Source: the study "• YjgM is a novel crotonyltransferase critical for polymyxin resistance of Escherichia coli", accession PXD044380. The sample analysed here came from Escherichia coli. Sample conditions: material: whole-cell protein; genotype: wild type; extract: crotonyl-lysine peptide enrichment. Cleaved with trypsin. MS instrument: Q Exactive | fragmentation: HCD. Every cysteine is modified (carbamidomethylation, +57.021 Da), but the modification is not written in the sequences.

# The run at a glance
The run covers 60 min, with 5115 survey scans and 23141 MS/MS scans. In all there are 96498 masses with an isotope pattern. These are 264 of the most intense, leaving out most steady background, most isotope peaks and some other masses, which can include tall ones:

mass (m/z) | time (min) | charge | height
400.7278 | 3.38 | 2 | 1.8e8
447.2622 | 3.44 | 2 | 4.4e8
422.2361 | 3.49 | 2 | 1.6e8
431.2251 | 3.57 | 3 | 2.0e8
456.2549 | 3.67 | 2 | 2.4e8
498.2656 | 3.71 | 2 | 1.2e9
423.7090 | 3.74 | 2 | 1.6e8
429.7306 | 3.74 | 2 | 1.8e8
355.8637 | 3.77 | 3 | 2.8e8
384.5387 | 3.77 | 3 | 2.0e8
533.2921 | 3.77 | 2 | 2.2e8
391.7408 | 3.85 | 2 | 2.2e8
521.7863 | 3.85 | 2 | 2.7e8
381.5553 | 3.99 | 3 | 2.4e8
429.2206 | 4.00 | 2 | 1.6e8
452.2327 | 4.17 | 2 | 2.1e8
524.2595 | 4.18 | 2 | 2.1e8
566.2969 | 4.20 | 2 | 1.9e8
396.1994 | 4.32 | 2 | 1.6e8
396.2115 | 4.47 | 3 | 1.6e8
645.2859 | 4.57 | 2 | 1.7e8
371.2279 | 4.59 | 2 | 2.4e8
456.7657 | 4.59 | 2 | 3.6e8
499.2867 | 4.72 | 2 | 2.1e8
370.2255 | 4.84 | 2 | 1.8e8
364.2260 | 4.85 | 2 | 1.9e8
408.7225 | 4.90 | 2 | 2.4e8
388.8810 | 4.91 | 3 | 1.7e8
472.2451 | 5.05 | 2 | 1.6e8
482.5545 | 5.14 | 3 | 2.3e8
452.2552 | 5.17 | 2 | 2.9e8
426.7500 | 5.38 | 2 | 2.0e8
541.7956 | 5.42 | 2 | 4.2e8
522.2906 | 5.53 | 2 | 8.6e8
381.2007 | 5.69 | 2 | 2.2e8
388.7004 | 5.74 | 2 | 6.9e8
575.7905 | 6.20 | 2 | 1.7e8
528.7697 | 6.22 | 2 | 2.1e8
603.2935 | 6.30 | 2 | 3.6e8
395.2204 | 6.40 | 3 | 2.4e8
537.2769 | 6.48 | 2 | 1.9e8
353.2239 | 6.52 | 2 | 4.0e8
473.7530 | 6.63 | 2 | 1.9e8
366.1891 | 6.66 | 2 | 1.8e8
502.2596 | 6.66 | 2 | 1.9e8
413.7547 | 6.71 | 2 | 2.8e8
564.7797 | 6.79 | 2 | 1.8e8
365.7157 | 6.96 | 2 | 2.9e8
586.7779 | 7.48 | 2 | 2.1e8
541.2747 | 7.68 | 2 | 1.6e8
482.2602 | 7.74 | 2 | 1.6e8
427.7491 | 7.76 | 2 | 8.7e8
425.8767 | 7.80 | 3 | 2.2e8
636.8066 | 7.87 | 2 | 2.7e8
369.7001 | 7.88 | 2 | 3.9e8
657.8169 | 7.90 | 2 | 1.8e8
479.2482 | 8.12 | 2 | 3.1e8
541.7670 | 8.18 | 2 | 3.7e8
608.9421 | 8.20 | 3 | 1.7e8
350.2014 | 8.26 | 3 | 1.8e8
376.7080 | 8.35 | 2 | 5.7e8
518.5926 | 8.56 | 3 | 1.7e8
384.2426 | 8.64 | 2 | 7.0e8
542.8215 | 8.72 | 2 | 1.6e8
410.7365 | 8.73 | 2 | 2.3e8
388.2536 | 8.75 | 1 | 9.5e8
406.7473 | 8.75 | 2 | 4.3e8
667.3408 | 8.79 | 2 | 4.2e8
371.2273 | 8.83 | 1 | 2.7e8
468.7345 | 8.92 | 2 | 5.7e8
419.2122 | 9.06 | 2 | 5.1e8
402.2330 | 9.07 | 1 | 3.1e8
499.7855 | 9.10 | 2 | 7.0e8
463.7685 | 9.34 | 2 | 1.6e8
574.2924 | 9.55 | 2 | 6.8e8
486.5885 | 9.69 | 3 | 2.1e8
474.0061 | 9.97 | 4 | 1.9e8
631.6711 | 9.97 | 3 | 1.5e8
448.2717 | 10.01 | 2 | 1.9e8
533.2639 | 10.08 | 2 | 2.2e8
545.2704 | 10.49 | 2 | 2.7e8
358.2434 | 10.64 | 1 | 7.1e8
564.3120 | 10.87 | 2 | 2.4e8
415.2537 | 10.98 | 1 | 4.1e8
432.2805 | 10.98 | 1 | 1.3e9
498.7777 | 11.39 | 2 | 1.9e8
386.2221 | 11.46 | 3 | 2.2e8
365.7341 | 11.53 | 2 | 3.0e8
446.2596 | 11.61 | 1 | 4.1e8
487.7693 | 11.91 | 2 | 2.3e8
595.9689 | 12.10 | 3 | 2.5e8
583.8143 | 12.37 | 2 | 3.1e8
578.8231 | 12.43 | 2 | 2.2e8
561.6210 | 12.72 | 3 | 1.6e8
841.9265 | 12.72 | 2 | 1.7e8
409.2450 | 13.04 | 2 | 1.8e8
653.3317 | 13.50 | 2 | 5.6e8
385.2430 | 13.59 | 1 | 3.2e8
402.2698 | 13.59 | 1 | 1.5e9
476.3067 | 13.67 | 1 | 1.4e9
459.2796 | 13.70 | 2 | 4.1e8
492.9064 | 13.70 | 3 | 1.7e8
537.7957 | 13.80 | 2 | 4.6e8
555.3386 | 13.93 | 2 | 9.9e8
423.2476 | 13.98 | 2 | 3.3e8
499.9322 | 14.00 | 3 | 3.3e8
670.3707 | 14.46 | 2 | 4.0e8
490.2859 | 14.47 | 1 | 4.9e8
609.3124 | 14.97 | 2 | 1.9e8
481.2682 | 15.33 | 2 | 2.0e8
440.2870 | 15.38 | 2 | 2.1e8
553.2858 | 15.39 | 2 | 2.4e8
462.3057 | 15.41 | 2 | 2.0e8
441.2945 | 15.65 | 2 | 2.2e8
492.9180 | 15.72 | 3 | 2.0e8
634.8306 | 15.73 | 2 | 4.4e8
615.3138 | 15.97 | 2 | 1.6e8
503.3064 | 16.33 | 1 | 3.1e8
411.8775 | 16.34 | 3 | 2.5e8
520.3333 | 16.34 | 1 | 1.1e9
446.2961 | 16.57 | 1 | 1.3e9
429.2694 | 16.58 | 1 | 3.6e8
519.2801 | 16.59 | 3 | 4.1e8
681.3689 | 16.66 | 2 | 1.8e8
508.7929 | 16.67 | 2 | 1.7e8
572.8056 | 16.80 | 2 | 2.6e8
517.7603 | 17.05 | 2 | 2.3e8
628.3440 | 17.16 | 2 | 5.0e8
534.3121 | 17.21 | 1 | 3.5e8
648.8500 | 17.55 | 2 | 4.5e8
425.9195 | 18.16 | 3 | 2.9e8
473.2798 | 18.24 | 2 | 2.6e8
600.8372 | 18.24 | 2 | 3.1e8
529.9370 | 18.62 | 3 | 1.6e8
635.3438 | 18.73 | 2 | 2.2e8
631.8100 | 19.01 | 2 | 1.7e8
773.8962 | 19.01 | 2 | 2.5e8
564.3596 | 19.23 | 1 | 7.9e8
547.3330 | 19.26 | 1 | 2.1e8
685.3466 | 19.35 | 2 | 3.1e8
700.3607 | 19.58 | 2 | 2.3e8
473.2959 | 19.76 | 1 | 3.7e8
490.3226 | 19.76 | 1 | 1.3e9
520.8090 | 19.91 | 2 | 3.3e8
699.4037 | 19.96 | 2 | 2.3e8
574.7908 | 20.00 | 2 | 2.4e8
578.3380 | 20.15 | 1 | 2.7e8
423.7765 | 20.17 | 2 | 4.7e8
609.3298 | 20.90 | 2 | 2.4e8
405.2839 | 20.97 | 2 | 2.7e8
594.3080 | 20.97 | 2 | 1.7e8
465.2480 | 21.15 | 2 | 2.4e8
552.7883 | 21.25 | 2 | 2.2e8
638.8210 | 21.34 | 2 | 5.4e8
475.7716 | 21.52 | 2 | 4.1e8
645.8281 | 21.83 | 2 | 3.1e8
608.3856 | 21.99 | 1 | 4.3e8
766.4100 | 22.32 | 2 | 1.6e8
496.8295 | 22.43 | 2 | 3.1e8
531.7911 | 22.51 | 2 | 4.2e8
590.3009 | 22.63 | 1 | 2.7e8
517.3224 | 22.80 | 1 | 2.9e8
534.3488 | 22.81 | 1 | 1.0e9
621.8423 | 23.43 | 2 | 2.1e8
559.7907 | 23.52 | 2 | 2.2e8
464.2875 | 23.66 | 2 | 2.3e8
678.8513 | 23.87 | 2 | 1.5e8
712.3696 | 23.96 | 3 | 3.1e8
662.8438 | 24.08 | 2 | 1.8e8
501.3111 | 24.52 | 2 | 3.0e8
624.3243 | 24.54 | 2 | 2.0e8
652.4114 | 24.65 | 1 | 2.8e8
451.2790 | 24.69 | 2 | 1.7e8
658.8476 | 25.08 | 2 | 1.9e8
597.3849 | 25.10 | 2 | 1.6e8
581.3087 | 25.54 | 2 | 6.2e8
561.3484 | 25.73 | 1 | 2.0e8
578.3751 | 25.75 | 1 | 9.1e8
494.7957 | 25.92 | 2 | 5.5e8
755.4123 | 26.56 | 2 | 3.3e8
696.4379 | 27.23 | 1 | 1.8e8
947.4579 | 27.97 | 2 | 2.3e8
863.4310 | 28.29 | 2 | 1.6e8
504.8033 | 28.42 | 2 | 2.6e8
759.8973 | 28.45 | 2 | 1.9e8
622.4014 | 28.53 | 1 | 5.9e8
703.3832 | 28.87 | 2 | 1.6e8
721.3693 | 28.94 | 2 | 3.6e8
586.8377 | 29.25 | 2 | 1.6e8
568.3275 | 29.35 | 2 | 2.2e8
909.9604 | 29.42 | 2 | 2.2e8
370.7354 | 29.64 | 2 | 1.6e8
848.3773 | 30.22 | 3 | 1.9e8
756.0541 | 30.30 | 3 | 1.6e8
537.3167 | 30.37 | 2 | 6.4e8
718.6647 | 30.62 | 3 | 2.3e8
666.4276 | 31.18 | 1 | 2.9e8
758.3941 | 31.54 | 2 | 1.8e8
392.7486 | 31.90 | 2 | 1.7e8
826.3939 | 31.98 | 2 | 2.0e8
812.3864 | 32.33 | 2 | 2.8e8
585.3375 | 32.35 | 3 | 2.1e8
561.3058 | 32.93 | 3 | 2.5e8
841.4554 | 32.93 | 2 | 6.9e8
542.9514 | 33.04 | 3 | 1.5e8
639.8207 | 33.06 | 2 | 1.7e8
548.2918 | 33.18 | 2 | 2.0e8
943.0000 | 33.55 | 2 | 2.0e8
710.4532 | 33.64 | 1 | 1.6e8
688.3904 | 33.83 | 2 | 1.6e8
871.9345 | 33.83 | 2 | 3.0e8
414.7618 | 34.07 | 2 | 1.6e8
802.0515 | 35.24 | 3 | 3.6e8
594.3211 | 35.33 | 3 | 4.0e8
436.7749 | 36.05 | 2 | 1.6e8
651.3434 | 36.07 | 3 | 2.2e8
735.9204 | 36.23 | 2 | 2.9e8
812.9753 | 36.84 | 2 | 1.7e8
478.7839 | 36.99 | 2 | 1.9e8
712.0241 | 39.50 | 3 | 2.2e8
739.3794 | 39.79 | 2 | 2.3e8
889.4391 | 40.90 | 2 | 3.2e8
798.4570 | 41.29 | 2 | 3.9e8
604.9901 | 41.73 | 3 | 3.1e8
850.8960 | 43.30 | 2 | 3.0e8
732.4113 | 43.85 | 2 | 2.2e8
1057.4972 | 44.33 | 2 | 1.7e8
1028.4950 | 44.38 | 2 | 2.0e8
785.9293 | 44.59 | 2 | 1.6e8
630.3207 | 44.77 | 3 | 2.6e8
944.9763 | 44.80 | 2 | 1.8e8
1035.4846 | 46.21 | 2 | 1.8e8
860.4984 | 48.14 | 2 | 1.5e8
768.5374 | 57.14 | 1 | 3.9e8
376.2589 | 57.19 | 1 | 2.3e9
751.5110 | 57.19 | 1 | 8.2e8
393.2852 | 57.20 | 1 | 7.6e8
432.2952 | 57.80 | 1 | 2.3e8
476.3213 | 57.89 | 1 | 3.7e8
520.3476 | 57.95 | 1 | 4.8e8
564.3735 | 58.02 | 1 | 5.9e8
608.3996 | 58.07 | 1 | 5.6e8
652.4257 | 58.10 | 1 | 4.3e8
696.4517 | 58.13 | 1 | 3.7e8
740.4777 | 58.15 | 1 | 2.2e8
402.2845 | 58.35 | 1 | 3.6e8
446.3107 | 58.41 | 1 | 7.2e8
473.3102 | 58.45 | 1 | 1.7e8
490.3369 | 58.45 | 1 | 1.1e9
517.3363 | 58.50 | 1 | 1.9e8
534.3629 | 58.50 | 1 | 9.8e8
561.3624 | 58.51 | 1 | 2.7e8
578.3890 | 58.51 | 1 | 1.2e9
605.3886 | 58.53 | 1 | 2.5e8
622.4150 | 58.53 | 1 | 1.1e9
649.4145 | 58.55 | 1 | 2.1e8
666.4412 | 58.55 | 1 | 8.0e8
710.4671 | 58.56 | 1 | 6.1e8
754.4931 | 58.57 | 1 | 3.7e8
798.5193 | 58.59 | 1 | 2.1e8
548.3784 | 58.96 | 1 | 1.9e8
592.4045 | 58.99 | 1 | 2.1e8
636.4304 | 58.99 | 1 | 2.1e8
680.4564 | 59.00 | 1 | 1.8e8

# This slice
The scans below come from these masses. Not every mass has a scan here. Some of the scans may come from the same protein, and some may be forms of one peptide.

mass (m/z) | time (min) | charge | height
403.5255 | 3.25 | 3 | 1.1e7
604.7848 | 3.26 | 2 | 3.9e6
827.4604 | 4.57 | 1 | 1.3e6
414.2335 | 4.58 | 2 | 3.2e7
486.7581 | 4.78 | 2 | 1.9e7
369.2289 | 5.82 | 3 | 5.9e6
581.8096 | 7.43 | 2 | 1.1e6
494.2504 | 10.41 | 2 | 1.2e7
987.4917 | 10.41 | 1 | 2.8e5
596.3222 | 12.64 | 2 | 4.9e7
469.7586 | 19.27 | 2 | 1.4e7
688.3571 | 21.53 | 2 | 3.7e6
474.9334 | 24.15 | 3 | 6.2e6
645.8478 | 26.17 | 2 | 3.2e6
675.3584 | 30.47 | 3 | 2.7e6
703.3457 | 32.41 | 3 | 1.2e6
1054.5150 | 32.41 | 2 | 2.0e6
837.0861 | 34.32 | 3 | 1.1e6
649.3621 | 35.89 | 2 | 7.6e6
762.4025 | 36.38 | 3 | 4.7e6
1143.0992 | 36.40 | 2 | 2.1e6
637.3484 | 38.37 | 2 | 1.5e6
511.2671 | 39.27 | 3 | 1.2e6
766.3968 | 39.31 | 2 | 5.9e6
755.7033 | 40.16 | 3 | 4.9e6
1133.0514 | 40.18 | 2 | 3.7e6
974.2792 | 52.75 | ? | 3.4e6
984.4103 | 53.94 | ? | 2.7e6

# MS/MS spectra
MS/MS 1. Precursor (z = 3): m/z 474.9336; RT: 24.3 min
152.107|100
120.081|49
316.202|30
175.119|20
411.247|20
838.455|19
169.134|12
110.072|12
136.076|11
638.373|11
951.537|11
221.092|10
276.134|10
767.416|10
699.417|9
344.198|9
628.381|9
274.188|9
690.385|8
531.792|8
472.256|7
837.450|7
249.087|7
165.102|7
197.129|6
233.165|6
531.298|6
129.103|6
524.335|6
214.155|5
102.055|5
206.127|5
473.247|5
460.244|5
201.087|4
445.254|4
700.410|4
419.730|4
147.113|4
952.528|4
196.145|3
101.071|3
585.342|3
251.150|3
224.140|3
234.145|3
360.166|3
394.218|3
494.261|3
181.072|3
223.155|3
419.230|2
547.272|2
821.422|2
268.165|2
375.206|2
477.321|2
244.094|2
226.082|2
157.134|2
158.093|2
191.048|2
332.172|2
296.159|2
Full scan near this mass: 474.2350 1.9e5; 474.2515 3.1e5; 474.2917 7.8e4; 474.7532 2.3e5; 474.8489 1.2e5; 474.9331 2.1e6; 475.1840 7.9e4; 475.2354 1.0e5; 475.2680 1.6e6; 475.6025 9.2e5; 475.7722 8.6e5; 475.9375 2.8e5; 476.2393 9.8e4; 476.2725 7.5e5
Candidate: K(+68.03)FQLAENIHVR (very strong, 99%)
Source protein: Small heat shock protein IbpA (ibpA, P0C055)
Interpreted peaks: 120.081: imm F, 316.202: a2, 175.119: y1, 411.247: y3, 838.455: y7, 169.134: a1, 110.072: imm H, 638.373: y5, 951.537: y8, 276.134: internal FQ, 767.416: y6, 344.198: b2, 274.188: y2, 531.792: y9-NH3++, 472.256: b3, 531.298: y9-H2O++, 524.335: y4, 102.055: imm E, 206.127: y3++, 201.087: internal AE, 419.730: y7++, 101.071: imm Q, 585.342: b4, 251.150: internal IH, 394.218: y3-NH3, 223.155: internal IH-CO, 821.422: y7-NH3, 375.206: y6-H2O++, 244.094: internal EN, 226.082: internal EN-H2O, 158.093: y1-NH3

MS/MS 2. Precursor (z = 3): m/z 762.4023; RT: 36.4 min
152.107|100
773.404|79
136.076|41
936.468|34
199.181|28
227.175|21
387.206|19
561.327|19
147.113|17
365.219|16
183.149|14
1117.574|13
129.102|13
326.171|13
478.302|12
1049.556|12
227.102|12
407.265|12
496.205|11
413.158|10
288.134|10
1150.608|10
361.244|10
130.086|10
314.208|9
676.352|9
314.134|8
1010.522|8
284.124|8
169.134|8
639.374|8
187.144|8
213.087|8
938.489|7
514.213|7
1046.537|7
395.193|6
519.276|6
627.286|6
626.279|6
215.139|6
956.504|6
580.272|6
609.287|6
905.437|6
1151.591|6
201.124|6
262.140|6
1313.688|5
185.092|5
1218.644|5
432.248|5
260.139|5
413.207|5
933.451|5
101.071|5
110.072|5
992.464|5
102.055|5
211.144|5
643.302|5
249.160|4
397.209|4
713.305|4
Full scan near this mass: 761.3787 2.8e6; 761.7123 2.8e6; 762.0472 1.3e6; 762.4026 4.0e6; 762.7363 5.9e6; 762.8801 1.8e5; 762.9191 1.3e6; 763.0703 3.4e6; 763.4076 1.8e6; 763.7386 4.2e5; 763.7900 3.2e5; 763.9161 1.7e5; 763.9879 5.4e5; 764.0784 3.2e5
Candidate: LLSPEVANDK(+68.03)TLYPDAETIK (very strong, 99%)
Source protein: Spermidine/putrescine-binding periplasmic protein (potD, P0AFK9)
Interpreted peaks: 773.404: y7, 136.076: imm Y, 936.468: y8, 199.181: a2, 227.175: b2, 387.206: y7++, 561.327: y5, 147.113: y1, 129.102: y1-H2O, 326.171: internal PEV, 1049.556: y9, 227.102: internal PE, 1150.608: y10, 361.244: y3, 130.086: y1-NH3, 314.208: b3, 676.352: y6, 314.134: internal SPE, 284.124: internal PDA, 639.374: b6, 187.144: internal TL-CO, 213.087: internal PD, 514.213: internal PDAET, 395.193: internal DK(+68.03)T-H2O, 626.279: internal PEVAND, 215.139: internal TL, 201.124: internal LS, 185.092: internal SP, 1218.644: b11-H2O, 413.207: internal DK(+68.03)T, 102.055: imm E, 397.209: internal PEVA

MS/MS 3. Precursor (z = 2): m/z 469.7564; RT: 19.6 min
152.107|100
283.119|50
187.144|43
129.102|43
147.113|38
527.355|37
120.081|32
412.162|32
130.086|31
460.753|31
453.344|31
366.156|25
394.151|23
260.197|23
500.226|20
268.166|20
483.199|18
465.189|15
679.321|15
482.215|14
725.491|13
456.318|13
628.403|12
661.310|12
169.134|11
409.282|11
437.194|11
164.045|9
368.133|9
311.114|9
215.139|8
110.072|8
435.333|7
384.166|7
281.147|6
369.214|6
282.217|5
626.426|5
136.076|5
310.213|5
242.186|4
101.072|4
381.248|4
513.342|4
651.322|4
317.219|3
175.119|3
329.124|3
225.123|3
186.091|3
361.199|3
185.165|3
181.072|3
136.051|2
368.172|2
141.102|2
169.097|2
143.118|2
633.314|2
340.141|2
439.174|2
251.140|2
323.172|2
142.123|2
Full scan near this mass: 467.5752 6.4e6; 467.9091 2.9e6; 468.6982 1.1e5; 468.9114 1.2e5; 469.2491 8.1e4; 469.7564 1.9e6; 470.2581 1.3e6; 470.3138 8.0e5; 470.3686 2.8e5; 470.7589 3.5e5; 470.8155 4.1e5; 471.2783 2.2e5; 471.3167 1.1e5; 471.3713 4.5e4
Candidate: TM(+15.99)YAK(+68.03)LK (strong, 90%)
Source protein: Spermidine/putrescine-binding periplasmic protein (potD, P0AFK9)
Interpreted peaks: 129.102: y1-H2O, 147.113: y1, 527.355: y4, 130.086: y1-NH3, 460.753: prec-H2O++, 260.197: y2, 456.318: y3, 136.076: imm Y, 242.186: y2-H2O, 381.248: internal AK(+68.03)L

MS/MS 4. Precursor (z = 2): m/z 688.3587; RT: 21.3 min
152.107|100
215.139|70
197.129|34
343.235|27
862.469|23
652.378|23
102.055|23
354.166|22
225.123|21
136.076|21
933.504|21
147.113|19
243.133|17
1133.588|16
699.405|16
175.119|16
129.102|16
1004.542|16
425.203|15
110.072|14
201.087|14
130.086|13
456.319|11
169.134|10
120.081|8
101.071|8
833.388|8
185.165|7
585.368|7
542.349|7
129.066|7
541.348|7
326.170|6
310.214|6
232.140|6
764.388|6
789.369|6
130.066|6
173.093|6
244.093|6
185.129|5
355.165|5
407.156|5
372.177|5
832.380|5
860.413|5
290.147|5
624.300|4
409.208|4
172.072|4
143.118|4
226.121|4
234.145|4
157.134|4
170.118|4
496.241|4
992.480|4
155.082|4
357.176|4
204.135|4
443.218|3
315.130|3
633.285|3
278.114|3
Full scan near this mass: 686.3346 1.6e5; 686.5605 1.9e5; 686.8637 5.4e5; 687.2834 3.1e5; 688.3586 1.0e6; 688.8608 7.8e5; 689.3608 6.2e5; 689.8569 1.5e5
Candidate: EIEAAYNELK(+68.03)K (very strong, 99%)
Source protein: Spermidine/putrescine-binding periplasmic protein (potD, P0AFK9)
Interpreted peaks: 215.139: a2, 343.235: y2, 862.469: y6, 102.055: a1, 354.166: b3-H2O, 225.123: b2-H2O, 136.076: imm Y, 933.504: y7, 147.113: y1, 243.133: b2, 1133.588: y9, 699.405: y5, 129.102: y1-H2O, 1004.542: y8, 425.203: b4-H2O, 201.087: internal EA, 130.086: y1-NH3, 456.319: y3, 310.214: internal LK(+68.03), 173.093: internal EA-CO, 244.093: internal NE, 407.156: internal YNE, 372.177: b3, 496.241: b5-H2O, 357.176: internal NEL, 443.218: b4, 278.114: internal YN

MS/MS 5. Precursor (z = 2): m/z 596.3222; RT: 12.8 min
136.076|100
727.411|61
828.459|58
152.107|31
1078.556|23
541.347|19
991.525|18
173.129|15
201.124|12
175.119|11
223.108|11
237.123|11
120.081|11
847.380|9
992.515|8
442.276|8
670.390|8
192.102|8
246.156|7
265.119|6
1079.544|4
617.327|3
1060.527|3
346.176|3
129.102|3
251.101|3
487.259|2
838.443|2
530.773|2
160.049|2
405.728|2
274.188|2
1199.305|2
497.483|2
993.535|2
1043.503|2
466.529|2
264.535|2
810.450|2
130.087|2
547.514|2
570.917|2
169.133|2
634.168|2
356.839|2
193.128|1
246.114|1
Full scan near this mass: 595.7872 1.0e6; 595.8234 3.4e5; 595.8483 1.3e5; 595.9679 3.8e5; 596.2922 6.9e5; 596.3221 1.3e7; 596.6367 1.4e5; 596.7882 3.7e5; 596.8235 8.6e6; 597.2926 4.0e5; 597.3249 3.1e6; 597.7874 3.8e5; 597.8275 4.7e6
Candidate: unknown

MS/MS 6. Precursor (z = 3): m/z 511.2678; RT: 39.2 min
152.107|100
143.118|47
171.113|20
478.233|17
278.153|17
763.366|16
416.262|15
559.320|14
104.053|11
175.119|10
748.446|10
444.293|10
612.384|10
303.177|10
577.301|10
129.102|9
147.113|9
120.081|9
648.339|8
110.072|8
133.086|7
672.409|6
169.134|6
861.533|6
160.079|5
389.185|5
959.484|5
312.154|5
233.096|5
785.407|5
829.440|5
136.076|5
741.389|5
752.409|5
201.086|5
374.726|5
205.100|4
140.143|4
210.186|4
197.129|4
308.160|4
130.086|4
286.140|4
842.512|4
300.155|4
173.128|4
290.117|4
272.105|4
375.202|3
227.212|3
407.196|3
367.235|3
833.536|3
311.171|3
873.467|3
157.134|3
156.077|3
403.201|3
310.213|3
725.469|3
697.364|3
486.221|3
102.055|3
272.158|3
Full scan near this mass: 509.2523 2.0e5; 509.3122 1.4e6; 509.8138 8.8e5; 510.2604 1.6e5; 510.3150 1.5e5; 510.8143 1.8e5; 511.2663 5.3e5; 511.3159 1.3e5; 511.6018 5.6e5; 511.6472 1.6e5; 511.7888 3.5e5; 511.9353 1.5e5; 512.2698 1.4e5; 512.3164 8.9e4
Candidate: AVMTGLK(+68.03)DAVAEMK (very strong, 99%)
Source protein: Pyridoxine 5'-phosphate synthase (pdxJ, P0A795)
Interpreted peaks: 143.118: a2, 171.113: b2, 478.233: y4, 278.153: y2, 763.366: y7, 104.053: imm M, 577.301: y5, 129.102: y1-H2O, 147.113: y1, 648.339: y6, 389.185: y3-H2O, 959.484: y8, 752.409: b7-NH3, 130.086: y1-NH3, 286.140: internal DAV, 300.155: internal VAE, 290.117: internal MTG, 272.105: internal MTG-H2O, 407.196: y3, 367.235: internal GLK(+68.03), 403.201: b4, 102.055: imm E, 272.158: internal TGL

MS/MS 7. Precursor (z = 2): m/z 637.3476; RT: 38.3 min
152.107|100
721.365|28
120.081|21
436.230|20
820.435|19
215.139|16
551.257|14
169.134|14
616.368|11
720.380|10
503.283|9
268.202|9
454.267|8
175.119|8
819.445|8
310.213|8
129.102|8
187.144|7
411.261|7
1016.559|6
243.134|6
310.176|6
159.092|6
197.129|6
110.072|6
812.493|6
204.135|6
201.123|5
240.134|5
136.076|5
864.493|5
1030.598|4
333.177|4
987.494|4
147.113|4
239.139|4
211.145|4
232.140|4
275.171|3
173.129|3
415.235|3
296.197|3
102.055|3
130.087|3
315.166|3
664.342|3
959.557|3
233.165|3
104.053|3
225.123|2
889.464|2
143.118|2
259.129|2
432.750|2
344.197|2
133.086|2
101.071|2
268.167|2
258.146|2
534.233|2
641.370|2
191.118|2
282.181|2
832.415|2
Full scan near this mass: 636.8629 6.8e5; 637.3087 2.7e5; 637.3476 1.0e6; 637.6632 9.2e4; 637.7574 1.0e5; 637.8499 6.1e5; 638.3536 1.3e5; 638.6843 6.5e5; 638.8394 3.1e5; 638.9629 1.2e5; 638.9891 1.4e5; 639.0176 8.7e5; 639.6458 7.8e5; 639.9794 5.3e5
Candidate: unidentified

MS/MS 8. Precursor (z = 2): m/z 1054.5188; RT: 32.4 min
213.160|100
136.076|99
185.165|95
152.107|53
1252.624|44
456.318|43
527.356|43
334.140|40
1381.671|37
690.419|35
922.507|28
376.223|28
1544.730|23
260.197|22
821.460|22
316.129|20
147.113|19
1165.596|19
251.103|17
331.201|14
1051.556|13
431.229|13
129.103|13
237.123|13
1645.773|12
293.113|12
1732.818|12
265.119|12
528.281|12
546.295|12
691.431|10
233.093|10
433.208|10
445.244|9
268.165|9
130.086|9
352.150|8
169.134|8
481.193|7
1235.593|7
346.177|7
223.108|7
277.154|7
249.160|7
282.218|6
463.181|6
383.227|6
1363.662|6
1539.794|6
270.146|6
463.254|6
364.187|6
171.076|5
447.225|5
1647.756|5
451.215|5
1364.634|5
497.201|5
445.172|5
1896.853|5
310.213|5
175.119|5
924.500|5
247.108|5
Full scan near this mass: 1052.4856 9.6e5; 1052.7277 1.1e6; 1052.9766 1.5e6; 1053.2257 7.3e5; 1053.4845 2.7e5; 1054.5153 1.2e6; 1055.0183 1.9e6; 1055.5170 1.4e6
Compared with scan 3, this peptide measures about 1169.52 Da heavier. Recurring here: that scan's y1, y2, y3 and y4.
Candidate: VIYSTYESNETMYAK(+68.03)LK (very strong, 99%)
Source protein: Spermidine/putrescine-binding periplasmic protein (potD, P0AFK9)
Interpreted peaks: 213.160: b2, 136.076: imm Y, 185.165: a2, 1252.624: y10, 456.318: y3, 527.356: y4, 334.140: internal YST-H2O, 1381.671: y11, 690.419: y5, 922.507: y7, 376.223: b3, 1544.730: y12, 260.197: y2, 821.460: y6, 147.113: y1, 1165.596: y9, 251.103: internal YS, 1051.556: y8, 431.229: internal YAK(+68.03), 129.103: y1-H2O, 237.123: internal TY-CO, 1645.773: y13, 293.113: internal YE, 1732.818: y14, 265.119: internal TY, 546.295: b5-H2O, 233.093: internal YS-H2O, 445.244: b4-H2O, 268.165: internal AK(+68.03), 130.086: y1-NH3, 352.150: internal YST, 481.193: internal STYE, 1235.593: y10-NH3, 346.177: internal IYS-H2O, 223.108: internal YS-CO, 277.154: internal IY, 249.160: internal IY-CO, 282.218: internal K(+68.03)L-CO, 1363.662: y11-H2O, 463.254: b4, 364.187: internal IYS, 1364.634: y11-NH3, 310.213: internal K(+68.03)L, 247.108: internal TY-H2O

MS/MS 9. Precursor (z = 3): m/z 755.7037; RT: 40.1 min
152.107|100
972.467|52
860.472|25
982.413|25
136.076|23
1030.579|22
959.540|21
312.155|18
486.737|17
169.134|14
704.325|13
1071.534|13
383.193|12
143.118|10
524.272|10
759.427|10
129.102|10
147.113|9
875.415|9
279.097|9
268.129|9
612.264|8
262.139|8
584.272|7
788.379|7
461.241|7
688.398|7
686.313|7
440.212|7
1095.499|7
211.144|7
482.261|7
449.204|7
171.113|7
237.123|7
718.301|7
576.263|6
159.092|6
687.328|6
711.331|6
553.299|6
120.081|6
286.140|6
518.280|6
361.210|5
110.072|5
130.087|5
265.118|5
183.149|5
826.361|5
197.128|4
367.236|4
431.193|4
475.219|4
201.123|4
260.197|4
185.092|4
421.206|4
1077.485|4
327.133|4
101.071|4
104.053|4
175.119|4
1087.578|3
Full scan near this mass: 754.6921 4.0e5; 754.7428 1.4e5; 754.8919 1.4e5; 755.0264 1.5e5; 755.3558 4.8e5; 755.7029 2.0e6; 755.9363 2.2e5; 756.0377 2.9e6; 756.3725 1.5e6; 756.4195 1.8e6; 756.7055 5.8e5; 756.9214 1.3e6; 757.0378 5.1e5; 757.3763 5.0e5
Candidate: TYK(+68.03)DGAYDLVVPSTYYVDK (very strong, 99%)
Source protein: Spermidine/putrescine-binding periplasmic protein (potD, P0AFK9)
Interpreted peaks: 972.467: y8, 982.413: b8, 136.076: imm Y, 486.737: y8++, 704.325: b6, 1071.534: y9, 524.272: y4, 129.102: y1-H2O, 147.113: y1, 875.415: y7, 268.129: internal PST-H2O, 612.264: internal PSTYY, 262.139: y2, 788.379: y6, 461.241: b3, 686.313: b6-H2O, 440.212: internal K(+68.03)DGA, 1095.499: b9, 449.204: internal PSTY, 237.123: a2, 576.263: b4, 687.328: y5, 711.331: internal PSTYYV, 286.140: internal PST, 361.210: y3, 130.087: y1-NH3, 265.118: b2, 475.219: internal YK(+68.03)D, 1077.485: b9-H2O

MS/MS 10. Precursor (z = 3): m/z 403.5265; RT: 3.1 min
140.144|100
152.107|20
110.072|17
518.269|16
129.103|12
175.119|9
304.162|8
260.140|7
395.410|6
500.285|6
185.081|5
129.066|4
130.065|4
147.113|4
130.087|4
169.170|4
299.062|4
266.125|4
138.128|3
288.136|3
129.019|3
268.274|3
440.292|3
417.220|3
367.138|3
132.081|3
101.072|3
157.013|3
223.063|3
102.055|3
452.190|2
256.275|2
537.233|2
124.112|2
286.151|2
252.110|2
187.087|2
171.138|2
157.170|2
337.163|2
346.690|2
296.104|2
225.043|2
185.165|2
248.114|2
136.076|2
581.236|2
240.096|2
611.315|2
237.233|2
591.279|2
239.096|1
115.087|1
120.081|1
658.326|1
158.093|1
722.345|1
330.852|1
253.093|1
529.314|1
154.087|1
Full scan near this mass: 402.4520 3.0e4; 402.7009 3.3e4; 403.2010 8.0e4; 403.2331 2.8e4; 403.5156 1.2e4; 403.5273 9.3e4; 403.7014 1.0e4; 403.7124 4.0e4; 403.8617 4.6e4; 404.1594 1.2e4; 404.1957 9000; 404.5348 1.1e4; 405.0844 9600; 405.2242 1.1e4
Candidate: GAHADEQK(+68.03)ER (very strong, 99%)
Source protein: Small heat shock protein IbpA (ibpA, P0C055)
Interpreted peaks: 110.072: imm H, 175.119: y1, 304.162: y2, 500.285: y3, 129.066: b2, 266.125: b3, 101.072: a2, 102.055: imm E, 452.190: b5, 286.151: y2-H2O, 337.163: b4, 248.114: b3-H2O, 581.236: b6, 611.315: y4-NH3, 158.093: y1-NH3

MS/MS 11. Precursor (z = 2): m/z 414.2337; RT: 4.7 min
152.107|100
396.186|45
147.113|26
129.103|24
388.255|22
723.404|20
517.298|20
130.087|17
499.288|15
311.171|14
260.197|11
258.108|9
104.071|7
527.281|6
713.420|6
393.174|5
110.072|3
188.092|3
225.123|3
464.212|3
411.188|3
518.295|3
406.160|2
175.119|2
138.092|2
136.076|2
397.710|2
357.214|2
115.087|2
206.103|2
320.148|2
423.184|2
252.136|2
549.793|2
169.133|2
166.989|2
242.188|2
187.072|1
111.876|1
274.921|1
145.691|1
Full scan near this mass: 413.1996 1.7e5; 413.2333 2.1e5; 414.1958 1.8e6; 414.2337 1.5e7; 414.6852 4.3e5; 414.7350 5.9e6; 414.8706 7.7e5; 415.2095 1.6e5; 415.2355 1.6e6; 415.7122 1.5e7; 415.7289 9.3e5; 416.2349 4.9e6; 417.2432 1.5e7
Candidate: NK(+68.03)EGALK (strong, 95%)
Source protein: Spermidine/putrescine-binding periplasmic protein (potD, P0AFK9)
Interpreted peaks: 147.113: y1, 129.103: y1-H2O, 388.255: y4, 517.298: y5, 130.087: y1-NH3, 499.288: y5-H2O, 311.171: b2, 260.197: y2, 258.108: internal EGA, 713.420: y6, 357.214: y6++, 423.184: b3-NH3, 242.188: y2-H2O

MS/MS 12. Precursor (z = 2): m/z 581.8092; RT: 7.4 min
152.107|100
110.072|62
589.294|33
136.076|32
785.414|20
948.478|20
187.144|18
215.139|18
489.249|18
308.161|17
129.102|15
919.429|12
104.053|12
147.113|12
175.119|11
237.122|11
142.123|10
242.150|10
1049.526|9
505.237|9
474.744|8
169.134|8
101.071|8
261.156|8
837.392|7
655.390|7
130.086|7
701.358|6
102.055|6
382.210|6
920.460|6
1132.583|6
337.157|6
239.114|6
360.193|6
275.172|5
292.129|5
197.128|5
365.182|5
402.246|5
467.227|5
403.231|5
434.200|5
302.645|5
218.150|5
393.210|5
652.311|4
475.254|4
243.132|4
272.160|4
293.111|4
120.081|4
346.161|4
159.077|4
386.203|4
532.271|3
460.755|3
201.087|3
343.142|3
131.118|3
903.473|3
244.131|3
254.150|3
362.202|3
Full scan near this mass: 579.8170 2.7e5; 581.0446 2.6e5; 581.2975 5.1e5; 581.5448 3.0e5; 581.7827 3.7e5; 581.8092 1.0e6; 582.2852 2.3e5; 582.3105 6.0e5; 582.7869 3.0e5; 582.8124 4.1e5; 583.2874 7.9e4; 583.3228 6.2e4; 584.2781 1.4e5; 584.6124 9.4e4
Candidate: none found

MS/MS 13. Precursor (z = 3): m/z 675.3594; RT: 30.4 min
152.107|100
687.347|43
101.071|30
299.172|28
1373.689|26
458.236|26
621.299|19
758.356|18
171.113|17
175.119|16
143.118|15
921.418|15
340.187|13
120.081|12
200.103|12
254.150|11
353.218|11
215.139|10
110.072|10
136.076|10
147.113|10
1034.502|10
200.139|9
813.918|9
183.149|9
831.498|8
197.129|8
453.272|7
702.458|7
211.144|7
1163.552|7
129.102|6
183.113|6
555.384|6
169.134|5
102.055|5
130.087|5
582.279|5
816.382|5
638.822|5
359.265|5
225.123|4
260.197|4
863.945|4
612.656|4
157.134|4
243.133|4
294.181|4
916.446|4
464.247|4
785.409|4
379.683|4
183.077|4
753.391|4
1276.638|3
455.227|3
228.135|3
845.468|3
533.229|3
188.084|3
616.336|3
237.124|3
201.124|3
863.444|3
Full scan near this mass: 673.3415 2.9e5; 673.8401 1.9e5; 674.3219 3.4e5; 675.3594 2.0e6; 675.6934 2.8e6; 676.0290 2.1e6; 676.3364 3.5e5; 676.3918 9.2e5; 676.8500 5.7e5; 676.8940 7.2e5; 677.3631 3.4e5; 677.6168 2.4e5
Candidate: VAQVGK(+68.03)PLELYHYPADR (very strong, 99%)
Source protein: Maltose/maltodextrin import ATP-binding protein MalK (malK, P68188)
Interpreted peaks: 687.347: y11++, 101.071: imm Q, 299.172: b3, 1373.689: y11, 458.236: y4, 621.299: y5, 758.356: y6, 171.113: b2, 175.119: y1, 143.118: a2, 921.418: y7, 340.187: internal PLE, 200.103: internal AQ, 254.150: internal GK(+68.03), 353.218: internal VGK(+68.03), 215.139: internal LE-CO, 110.072: imm H, 136.076: imm Y, 1034.502: y8, 200.139: internal QV-CO, 813.918: y13++, 183.149: internal PL-CO, 453.272: internal PLEL, 211.144: internal PL, 1163.552: y9, 102.055: imm E, 582.279: y9++, 638.822: y10++, 225.123: internal LE-H2O, 863.945: y14++ isotope, 243.133: internal LE, 294.181: internal K(+68.03)P, 785.409: y12++, 379.683: y6++, 753.391: internal PLELYH, 1276.638: y10, 228.135: internal QV, 616.336: internal PLELY, 863.444: y14++

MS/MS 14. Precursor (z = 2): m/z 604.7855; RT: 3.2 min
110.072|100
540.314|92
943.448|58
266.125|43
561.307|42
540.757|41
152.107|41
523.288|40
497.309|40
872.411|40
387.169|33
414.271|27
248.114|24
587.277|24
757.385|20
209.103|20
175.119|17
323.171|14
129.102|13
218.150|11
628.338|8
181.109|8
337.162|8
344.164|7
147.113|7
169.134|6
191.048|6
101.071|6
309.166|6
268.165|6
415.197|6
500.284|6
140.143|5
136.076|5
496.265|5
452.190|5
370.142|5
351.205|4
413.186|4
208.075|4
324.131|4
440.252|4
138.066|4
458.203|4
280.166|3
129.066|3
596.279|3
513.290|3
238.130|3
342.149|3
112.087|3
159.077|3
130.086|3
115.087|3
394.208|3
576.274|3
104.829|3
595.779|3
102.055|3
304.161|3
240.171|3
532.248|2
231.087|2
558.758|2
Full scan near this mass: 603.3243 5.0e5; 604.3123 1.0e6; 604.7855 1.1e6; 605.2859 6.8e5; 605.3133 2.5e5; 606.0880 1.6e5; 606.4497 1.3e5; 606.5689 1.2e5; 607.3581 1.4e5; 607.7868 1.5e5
The same neutral mass as scan 10, at another charge and at about the same time. The peaks in common include scan 10's b2, b3, b4, b5, y1, y2 and y3.
Candidate: GAHADEQK(+68.03)ER (very strong, 99%)
Source protein: Small heat shock protein IbpA (ibpA, P0C055)
Interpreted peaks: 110.072: imm H, 943.448: y7, 266.125: b3, 540.757: y8++, 872.411: y6, 248.114: b3-H2O, 757.385: y5, 209.103: internal AH, 175.119: y1, 628.338: y4, 181.109: internal AH-CO, 337.162: b4, 101.071: a2, 309.166: a4, 500.284: y3, 452.190: b5, 324.131: internal HAD, 129.066: b2, 596.279: prec-NH3++, 238.130: a3, 112.087: imm R-NH3, 576.274: y9++, 595.779: prec-H2O++, 102.055: imm E, 304.161: y2, 532.248: y8-NH3++

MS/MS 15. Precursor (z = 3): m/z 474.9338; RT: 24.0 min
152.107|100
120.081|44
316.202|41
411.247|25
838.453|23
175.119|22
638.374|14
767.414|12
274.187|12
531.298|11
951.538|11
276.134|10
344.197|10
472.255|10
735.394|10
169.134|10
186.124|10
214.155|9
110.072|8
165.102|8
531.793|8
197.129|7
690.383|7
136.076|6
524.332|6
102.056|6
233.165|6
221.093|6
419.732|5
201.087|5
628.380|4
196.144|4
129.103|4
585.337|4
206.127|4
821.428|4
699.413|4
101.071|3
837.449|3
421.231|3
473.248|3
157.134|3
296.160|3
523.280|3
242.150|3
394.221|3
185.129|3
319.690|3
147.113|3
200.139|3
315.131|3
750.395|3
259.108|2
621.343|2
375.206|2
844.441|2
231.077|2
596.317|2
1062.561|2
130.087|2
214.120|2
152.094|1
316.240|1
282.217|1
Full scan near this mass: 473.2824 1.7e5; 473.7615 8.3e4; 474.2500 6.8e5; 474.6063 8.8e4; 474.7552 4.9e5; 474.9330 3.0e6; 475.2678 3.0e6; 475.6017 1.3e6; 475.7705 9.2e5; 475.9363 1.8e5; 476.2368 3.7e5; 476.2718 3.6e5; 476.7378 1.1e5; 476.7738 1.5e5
Same precursor as scan 1 and at about the same time. The peaks in common include that scan's y3, y3++, y4, y5, y6, y7, y7++ and y8.
Candidate: K(+68.03)FQLAENIHVR (very strong, 99%)
Source protein: Small heat shock protein IbpA (ibpA, P0C055)
Interpreted peaks: 120.081: imm F, 316.202: a2, 411.247: y3, 838.453: y7, 175.119: y1, 638.374: y5, 767.414: y6, 274.187: y2, 531.298: y9-H2O++, 951.538: y8, 276.134: internal FQ, 344.197: b2, 472.255: b3, 169.134: a1, 214.155: internal QL-CO, 110.072: imm H, 531.793: y9-NH3++, 524.332: y4, 102.056: imm E, 419.732: y7++, 201.087: internal AE, 585.337: b4, 206.127: y3++, 821.428: y7-NH3, 101.071: imm Q, 157.134: internal LA-CO, 242.150: internal QL, 394.221: y3-NH3, 185.129: internal LA, 319.690: y5++, 315.131: internal AEN, 750.395: y6-NH3, 621.343: y5-NH3, 375.206: y6-H2O++, 1062.561: y9-NH3

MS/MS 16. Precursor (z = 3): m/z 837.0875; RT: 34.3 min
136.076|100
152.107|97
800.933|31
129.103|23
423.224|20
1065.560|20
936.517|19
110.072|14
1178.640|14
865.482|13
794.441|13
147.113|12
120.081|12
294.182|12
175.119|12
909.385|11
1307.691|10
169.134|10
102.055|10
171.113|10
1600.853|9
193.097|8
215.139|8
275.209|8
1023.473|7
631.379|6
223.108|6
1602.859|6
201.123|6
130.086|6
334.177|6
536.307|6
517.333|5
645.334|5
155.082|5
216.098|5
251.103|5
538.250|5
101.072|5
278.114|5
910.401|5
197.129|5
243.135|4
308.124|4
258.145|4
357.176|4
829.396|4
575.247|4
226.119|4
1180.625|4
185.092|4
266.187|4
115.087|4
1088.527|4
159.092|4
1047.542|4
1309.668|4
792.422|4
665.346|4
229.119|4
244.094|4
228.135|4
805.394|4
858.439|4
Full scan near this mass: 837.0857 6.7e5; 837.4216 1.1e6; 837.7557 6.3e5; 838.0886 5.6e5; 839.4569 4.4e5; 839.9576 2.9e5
Candidate: LGYSGNTTDPK(+68.03)EIEAAYNELKK (very strong, 99%)
Source protein: Spermidine/putrescine-binding periplasmic protein (potD, P0AFK9)
Interpreted peaks: 136.076: imm Y, 800.933: y13++, 129.103: y1-H2O, 423.224: internal PK(+68.03)E, 1065.560: y9, 936.517: y8, 1178.640: y10, 865.482: y7, 794.441: y6, 147.113: y1, 294.182: internal PK(+68.03), 909.385: b9, 1307.691: y11, 102.055: imm E, 171.113: b2, 1600.853: y13, 215.139: internal EI-CO, 275.209: y2, 631.379: y5, 223.108: internal YS-CO, 130.086: y1-NH3, 334.177: b3, 536.307: internal PK(+68.03)EI, 517.333: y4, 645.334: y11-H2O++, 216.098: internal NT, 251.103: internal YS, 538.250: internal DPK(+68.03)E, 278.114: internal YN, 243.135: internal EI, 308.124: internal GYS, 357.176: internal NEL, 575.247: b6-NH3, 266.187: internal PK(+68.03)-CO, 1047.542: y9-H2O, 792.422: y13-NH3++, 244.094: internal NE, 858.439: y14++

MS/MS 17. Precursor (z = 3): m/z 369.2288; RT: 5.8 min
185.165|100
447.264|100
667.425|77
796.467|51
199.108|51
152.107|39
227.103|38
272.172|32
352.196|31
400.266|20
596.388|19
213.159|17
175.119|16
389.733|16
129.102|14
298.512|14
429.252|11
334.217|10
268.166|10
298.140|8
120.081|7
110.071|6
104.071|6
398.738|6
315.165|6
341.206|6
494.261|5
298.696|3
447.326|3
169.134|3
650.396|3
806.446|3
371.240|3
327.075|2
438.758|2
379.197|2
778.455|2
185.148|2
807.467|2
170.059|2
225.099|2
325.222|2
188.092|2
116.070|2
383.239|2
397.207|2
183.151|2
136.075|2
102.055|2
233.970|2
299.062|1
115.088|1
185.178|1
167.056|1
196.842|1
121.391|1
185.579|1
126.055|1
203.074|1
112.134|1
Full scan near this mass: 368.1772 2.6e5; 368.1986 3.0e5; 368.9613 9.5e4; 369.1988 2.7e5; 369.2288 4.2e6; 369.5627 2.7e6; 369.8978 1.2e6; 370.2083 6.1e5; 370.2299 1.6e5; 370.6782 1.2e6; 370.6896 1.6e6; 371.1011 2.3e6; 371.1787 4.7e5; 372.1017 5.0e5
Candidate: VIPEAK(+68.03)KPR (very strong, 99%)
Source protein: Small heat shock protein IbpA (ibpA, P0C055)
Interpreted peaks: 185.165: a2, 447.264: y7++, 667.425: y5, 796.467: y6, 199.108: internal PE-CO, 227.103: internal PE, 272.172: y2, 400.266: y3, 596.388: y4, 213.159: b2, 175.119: y1, 389.733: y6-H2O++, 298.512: y7+++, 334.217: y5++, 268.166: internal AK(+68.03), 298.140: internal PEA, 398.738: y6++, 494.261: internal PEAK(+68.03), 298.696: y4++, 650.396: y5-NH3, 379.197: internal EAK(+68.03)-H2O, 778.455: y6-H2O, 325.222: internal K(+68.03)K, 383.239: y3-NH3, 397.207: internal EAK(+68.03), 102.055: imm E

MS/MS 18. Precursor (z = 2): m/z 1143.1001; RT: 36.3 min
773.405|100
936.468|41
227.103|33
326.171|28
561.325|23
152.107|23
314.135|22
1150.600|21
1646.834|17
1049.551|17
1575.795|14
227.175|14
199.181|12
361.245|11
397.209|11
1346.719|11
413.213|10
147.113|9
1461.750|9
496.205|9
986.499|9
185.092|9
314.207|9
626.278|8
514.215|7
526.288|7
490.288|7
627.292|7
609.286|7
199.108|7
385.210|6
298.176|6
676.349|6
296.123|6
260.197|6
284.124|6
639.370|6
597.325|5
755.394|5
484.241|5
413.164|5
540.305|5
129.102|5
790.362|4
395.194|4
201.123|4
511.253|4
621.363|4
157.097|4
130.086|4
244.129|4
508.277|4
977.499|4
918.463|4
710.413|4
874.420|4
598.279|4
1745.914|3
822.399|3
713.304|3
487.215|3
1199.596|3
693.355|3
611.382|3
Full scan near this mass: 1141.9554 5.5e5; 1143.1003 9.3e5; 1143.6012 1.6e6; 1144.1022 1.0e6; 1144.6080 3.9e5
The same neutral mass as scan 2, in a different charge state and at about the same time. The peaks in common include scan 2's y1, y3, y5, y6, y7, y8, y9 and y10.
Candidate: LLSPEVANDK(+68.03)TLYPDAETIK (very strong, 99%)
Source protein: Spermidine/putrescine-binding periplasmic protein (potD, P0AFK9)
Interpreted peaks: 773.405: y7, 936.468: y8, 227.103: internal PE, 326.171: internal PEV, 561.325: y5, 314.135: internal SPE, 1150.600: y10, 1646.834: y14, 1049.551: y9, 1575.795: y13, 227.175: b2, 199.181: a2, 361.245: y3, 397.209: internal PEVA, 1346.719: y11, 147.113: y1, 1461.750: y12, 986.499: y17++, 185.092: internal SP, 314.207: b3, 626.278: internal PEVAND, 514.215: internal PDAET, 526.288: internal DK(+68.03)TL, 490.288: y4, 199.108: internal PE-CO, 298.176: internal K(+68.03)T, 676.349: y6, 296.123: internal SPE-H2O, 260.197: y2, 284.124: internal PDA, 639.370: b6, 755.394: y7-H2O, 413.164: internal PDAE, 540.305: b5, 129.102: y1-H2O, 201.123: internal LS, 511.253: internal PEVAN, 621.363: b6-H2O, 157.097: internal SP-CO, 130.086: y1-NH3, 977.499: y17-H2O++, 918.463: y8-H2O, 710.413: b7

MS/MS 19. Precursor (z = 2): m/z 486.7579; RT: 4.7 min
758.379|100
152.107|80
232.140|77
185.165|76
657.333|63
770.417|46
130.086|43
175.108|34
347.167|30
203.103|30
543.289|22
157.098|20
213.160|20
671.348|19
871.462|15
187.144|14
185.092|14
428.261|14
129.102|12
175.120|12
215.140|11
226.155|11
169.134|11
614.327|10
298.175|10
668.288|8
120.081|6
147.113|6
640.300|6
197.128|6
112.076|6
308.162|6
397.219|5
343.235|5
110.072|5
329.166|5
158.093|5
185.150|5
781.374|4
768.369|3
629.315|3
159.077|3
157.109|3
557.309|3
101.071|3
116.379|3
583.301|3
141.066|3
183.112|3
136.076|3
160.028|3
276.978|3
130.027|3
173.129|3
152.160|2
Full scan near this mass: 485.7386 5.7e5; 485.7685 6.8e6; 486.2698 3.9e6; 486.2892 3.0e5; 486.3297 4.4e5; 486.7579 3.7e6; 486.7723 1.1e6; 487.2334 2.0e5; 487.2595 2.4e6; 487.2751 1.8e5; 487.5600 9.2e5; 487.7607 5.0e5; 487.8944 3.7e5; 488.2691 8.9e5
Candidate: TLSTYLM(+15.99)K (moderate, 65%)
Source protein: Uncharacterized protein YfcO (yfcO, P76498), if the peptide is right
Interpreted peaks: 758.379: y6, 130.086: y1-NH3, 671.348: y5, 871.462: y7, 187.144: a2, 129.102: y1-H2O, 215.140: b2, 147.113: y1, 197.128: b2-H2O, 343.235: y3-CH4SO, 136.076: imm Y

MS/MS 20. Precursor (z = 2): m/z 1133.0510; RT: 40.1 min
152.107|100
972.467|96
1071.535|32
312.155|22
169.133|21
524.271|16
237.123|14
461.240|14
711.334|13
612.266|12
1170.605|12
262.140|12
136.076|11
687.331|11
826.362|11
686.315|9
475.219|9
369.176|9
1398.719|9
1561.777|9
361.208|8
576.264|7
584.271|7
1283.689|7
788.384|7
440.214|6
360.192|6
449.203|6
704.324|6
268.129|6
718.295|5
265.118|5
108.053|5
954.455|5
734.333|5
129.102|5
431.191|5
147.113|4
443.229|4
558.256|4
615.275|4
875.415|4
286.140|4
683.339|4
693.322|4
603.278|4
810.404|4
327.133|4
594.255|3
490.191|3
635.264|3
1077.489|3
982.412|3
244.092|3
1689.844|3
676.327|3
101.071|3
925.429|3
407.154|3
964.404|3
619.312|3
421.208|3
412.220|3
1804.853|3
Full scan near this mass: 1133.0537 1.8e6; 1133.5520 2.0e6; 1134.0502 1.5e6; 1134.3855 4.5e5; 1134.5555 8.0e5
The same neutral mass as scan 9, in a different charge state and at about the same time. Recurring here: that scan's y2, y3, y4, y5, y6, y7, y8 and y9.
Candidate: TYK(+68.03)DGAYDLVVPSTYYVDK (very strong, 99%)
Source protein: Spermidine/putrescine-binding periplasmic protein (potD, P0AFK9)
Interpreted peaks: 972.467: y8, 1071.535: y9, 312.155: internal K(+68.03)D, 524.271: y4, 237.123: a2, 461.240: b3, 711.334: internal PSTYYV, 612.266: internal PSTYY, 1170.605: y10, 262.140: y2, 136.076: imm Y, 687.331: y5, 686.315: b6-H2O, 475.219: internal YK(+68.03)D, 369.176: internal K(+68.03)DG, 1398.719: y12, 1561.777: y13, 361.208: y3, 576.264: b4, 1283.689: y11, 788.384: y6, 440.214: internal K(+68.03)DGA, 360.192: internal YK(+68.03), 449.203: internal PSTY, 704.324: b6, 268.129: internal PST-H2O, 265.118: b2, 954.455: y8-H2O, 129.102: y1-H2O, 147.113: y1, 443.229: b3-H2O, 558.256: b4-H2O, 615.275: b5-H2O, 875.415: y7, 286.140: internal PST, 327.133: internal YY, 1077.489: b9-H2O, 982.412: b8, 244.092: internal DGA, 1689.844: y15, 676.327: a6, 407.154: internal DGAY, 964.404: b8-H2O, 1804.853: y16

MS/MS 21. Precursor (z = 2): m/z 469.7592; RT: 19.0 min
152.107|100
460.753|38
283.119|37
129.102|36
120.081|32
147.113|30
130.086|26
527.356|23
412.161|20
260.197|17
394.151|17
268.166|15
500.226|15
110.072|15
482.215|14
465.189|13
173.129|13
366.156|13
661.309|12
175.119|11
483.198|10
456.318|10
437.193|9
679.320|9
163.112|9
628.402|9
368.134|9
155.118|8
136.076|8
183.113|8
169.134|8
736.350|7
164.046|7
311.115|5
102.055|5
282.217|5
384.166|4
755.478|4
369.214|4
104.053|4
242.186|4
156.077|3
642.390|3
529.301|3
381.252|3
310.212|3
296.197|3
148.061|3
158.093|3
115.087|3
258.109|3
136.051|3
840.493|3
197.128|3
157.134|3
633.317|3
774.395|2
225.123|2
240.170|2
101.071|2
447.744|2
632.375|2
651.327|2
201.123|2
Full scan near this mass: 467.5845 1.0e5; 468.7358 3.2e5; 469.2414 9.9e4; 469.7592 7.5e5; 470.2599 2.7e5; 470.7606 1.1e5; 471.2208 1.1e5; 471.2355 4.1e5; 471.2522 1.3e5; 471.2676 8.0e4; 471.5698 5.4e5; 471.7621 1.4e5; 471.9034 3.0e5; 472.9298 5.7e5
Same precursor as scan 3. Recurring here: scan 3's y1, y2, y3 and y4.
Candidate: TM(+15.99)YAK(+68.03)LK (strong, 90%)
Source protein: Spermidine/putrescine-binding periplasmic protein (potD, P0AFK9)
Interpreted peaks: 460.753: prec-H2O++, 129.102: y1-H2O, 147.113: y1, 130.086: y1-NH3, 527.356: y4, 260.197: y2, 661.309: b5-H2O, 456.318: y3, 136.076: imm Y, 104.053: imm M, 242.186: y2-H2O, 381.252: internal AK(+68.03)L

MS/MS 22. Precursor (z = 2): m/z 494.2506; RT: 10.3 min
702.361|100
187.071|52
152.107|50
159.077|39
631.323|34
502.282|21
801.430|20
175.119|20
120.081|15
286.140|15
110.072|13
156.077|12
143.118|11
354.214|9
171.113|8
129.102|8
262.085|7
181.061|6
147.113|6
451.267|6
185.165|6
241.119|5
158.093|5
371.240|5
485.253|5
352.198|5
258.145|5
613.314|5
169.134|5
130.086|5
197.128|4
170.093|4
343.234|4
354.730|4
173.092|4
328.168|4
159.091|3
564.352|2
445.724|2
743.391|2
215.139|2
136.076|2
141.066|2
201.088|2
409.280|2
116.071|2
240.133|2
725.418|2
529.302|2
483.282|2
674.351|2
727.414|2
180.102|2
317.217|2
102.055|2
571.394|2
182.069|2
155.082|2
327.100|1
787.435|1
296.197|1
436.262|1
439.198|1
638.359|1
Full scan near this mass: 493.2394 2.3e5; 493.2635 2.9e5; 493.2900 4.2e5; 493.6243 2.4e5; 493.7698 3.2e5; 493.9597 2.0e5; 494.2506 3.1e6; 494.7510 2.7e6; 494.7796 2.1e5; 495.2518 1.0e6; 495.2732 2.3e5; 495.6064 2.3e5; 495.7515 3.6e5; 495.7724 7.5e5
Candidate: DAVAEMK(+68.03)R (very strong, 99%)
Source protein: Pyridoxine 5'-phosphate synthase (pdxJ, P0A795)
Interpreted peaks: 702.361: y5, 187.071: b2, 159.077: a2, 631.323: y4, 502.282: y3, 801.430: y6, 175.119: y1, 286.140: b3, 143.118: internal AV-CO, 354.214: y2-NH3, 171.113: internal AV, 158.093: y1-NH3, 371.240: y2, 258.145: a3, 613.314: y4-H2O, 173.092: internal AE-CO, 328.168: internal MK(+68.03), 201.088: internal AE, 102.055: imm E

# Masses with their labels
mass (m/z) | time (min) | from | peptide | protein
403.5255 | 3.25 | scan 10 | GAHADEQK(+68.03)ER | ibpA
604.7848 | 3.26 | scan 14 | GAHADEQK(+68.03)ER | ibpA
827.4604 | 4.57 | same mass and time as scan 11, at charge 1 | NK(+68.03)EGALK | potD
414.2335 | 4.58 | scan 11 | NK(+68.03)EGALK | potD
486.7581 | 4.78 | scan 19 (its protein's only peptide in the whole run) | TLSTYLM(+15.99)K (uncertain) | yfcO, if the peptide is right (rests on one peptide)
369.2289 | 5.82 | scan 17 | VIPEAK(+68.03)KPR | ibpA
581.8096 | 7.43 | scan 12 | unlabelled | -
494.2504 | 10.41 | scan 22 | DAVAEMK(+68.03)R | pdxJ
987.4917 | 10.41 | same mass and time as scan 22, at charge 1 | DAVAEMK(+68.03)R | pdxJ
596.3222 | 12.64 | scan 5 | unlabelled | -
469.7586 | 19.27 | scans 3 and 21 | TM(+15.99)YAK(+68.03)LK | potD
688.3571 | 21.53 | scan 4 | EIEAAYNELK(+68.03)K | potD
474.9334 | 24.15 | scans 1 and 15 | K(+68.03)FQLAENIHVR | ibpA
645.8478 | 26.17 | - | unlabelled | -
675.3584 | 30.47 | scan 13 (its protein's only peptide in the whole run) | VAQVGK(+68.03)PLELYHYPADR | malK (rests on one peptide)
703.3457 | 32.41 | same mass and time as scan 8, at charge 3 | VIYSTYESNETMYAK(+68.03)LK | potD
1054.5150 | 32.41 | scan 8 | VIYSTYESNETMYAK(+68.03)LK | potD
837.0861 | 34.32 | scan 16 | LGYSGNTTDPK(+68.03)EIEAAYNELKK | potD
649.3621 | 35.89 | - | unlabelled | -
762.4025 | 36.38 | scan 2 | LLSPEVANDK(+68.03)TLYPDAETIK | potD
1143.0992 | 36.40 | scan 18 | LLSPEVANDK(+68.03)TLYPDAETIK | potD
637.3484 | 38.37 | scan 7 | unlabelled | -
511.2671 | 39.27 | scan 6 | AVMTGLK(+68.03)DAVAEMK | pdxJ
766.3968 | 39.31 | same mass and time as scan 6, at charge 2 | AVMTGLK(+68.03)DAVAEMK | pdxJ
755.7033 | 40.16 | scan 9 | TYK(+68.03)DGAYDLVVPSTYYVDK | potD
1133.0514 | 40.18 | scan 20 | TYK(+68.03)DGAYDLVVPSTYYVDK | potD
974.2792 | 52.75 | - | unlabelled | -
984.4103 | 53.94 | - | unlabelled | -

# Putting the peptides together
- Scans 1, 10, 14, 15 and 17: 3 peptides of Small heat shock protein IbpA (ibpA, P0C055). These scans cover residues 74-83, 98-108 and 124-132 of its 137 residues.
- Scans 2, 3, 4, 8, 9, 11, 16, 18, 20 and 21: 7 peptides of Spermidine/putrescine-binding periplasmic protein (potD, P0AFK9). These scans cover residues 54-89, 180-201, 267-273 and 303-322 of its 348 residues.
- Scans 6 and 22: 2 peptides of Pyridoxine 5'-phosphate synthase (pdxJ, P0A795). These scans cover residues 222-236 of its 243 residues.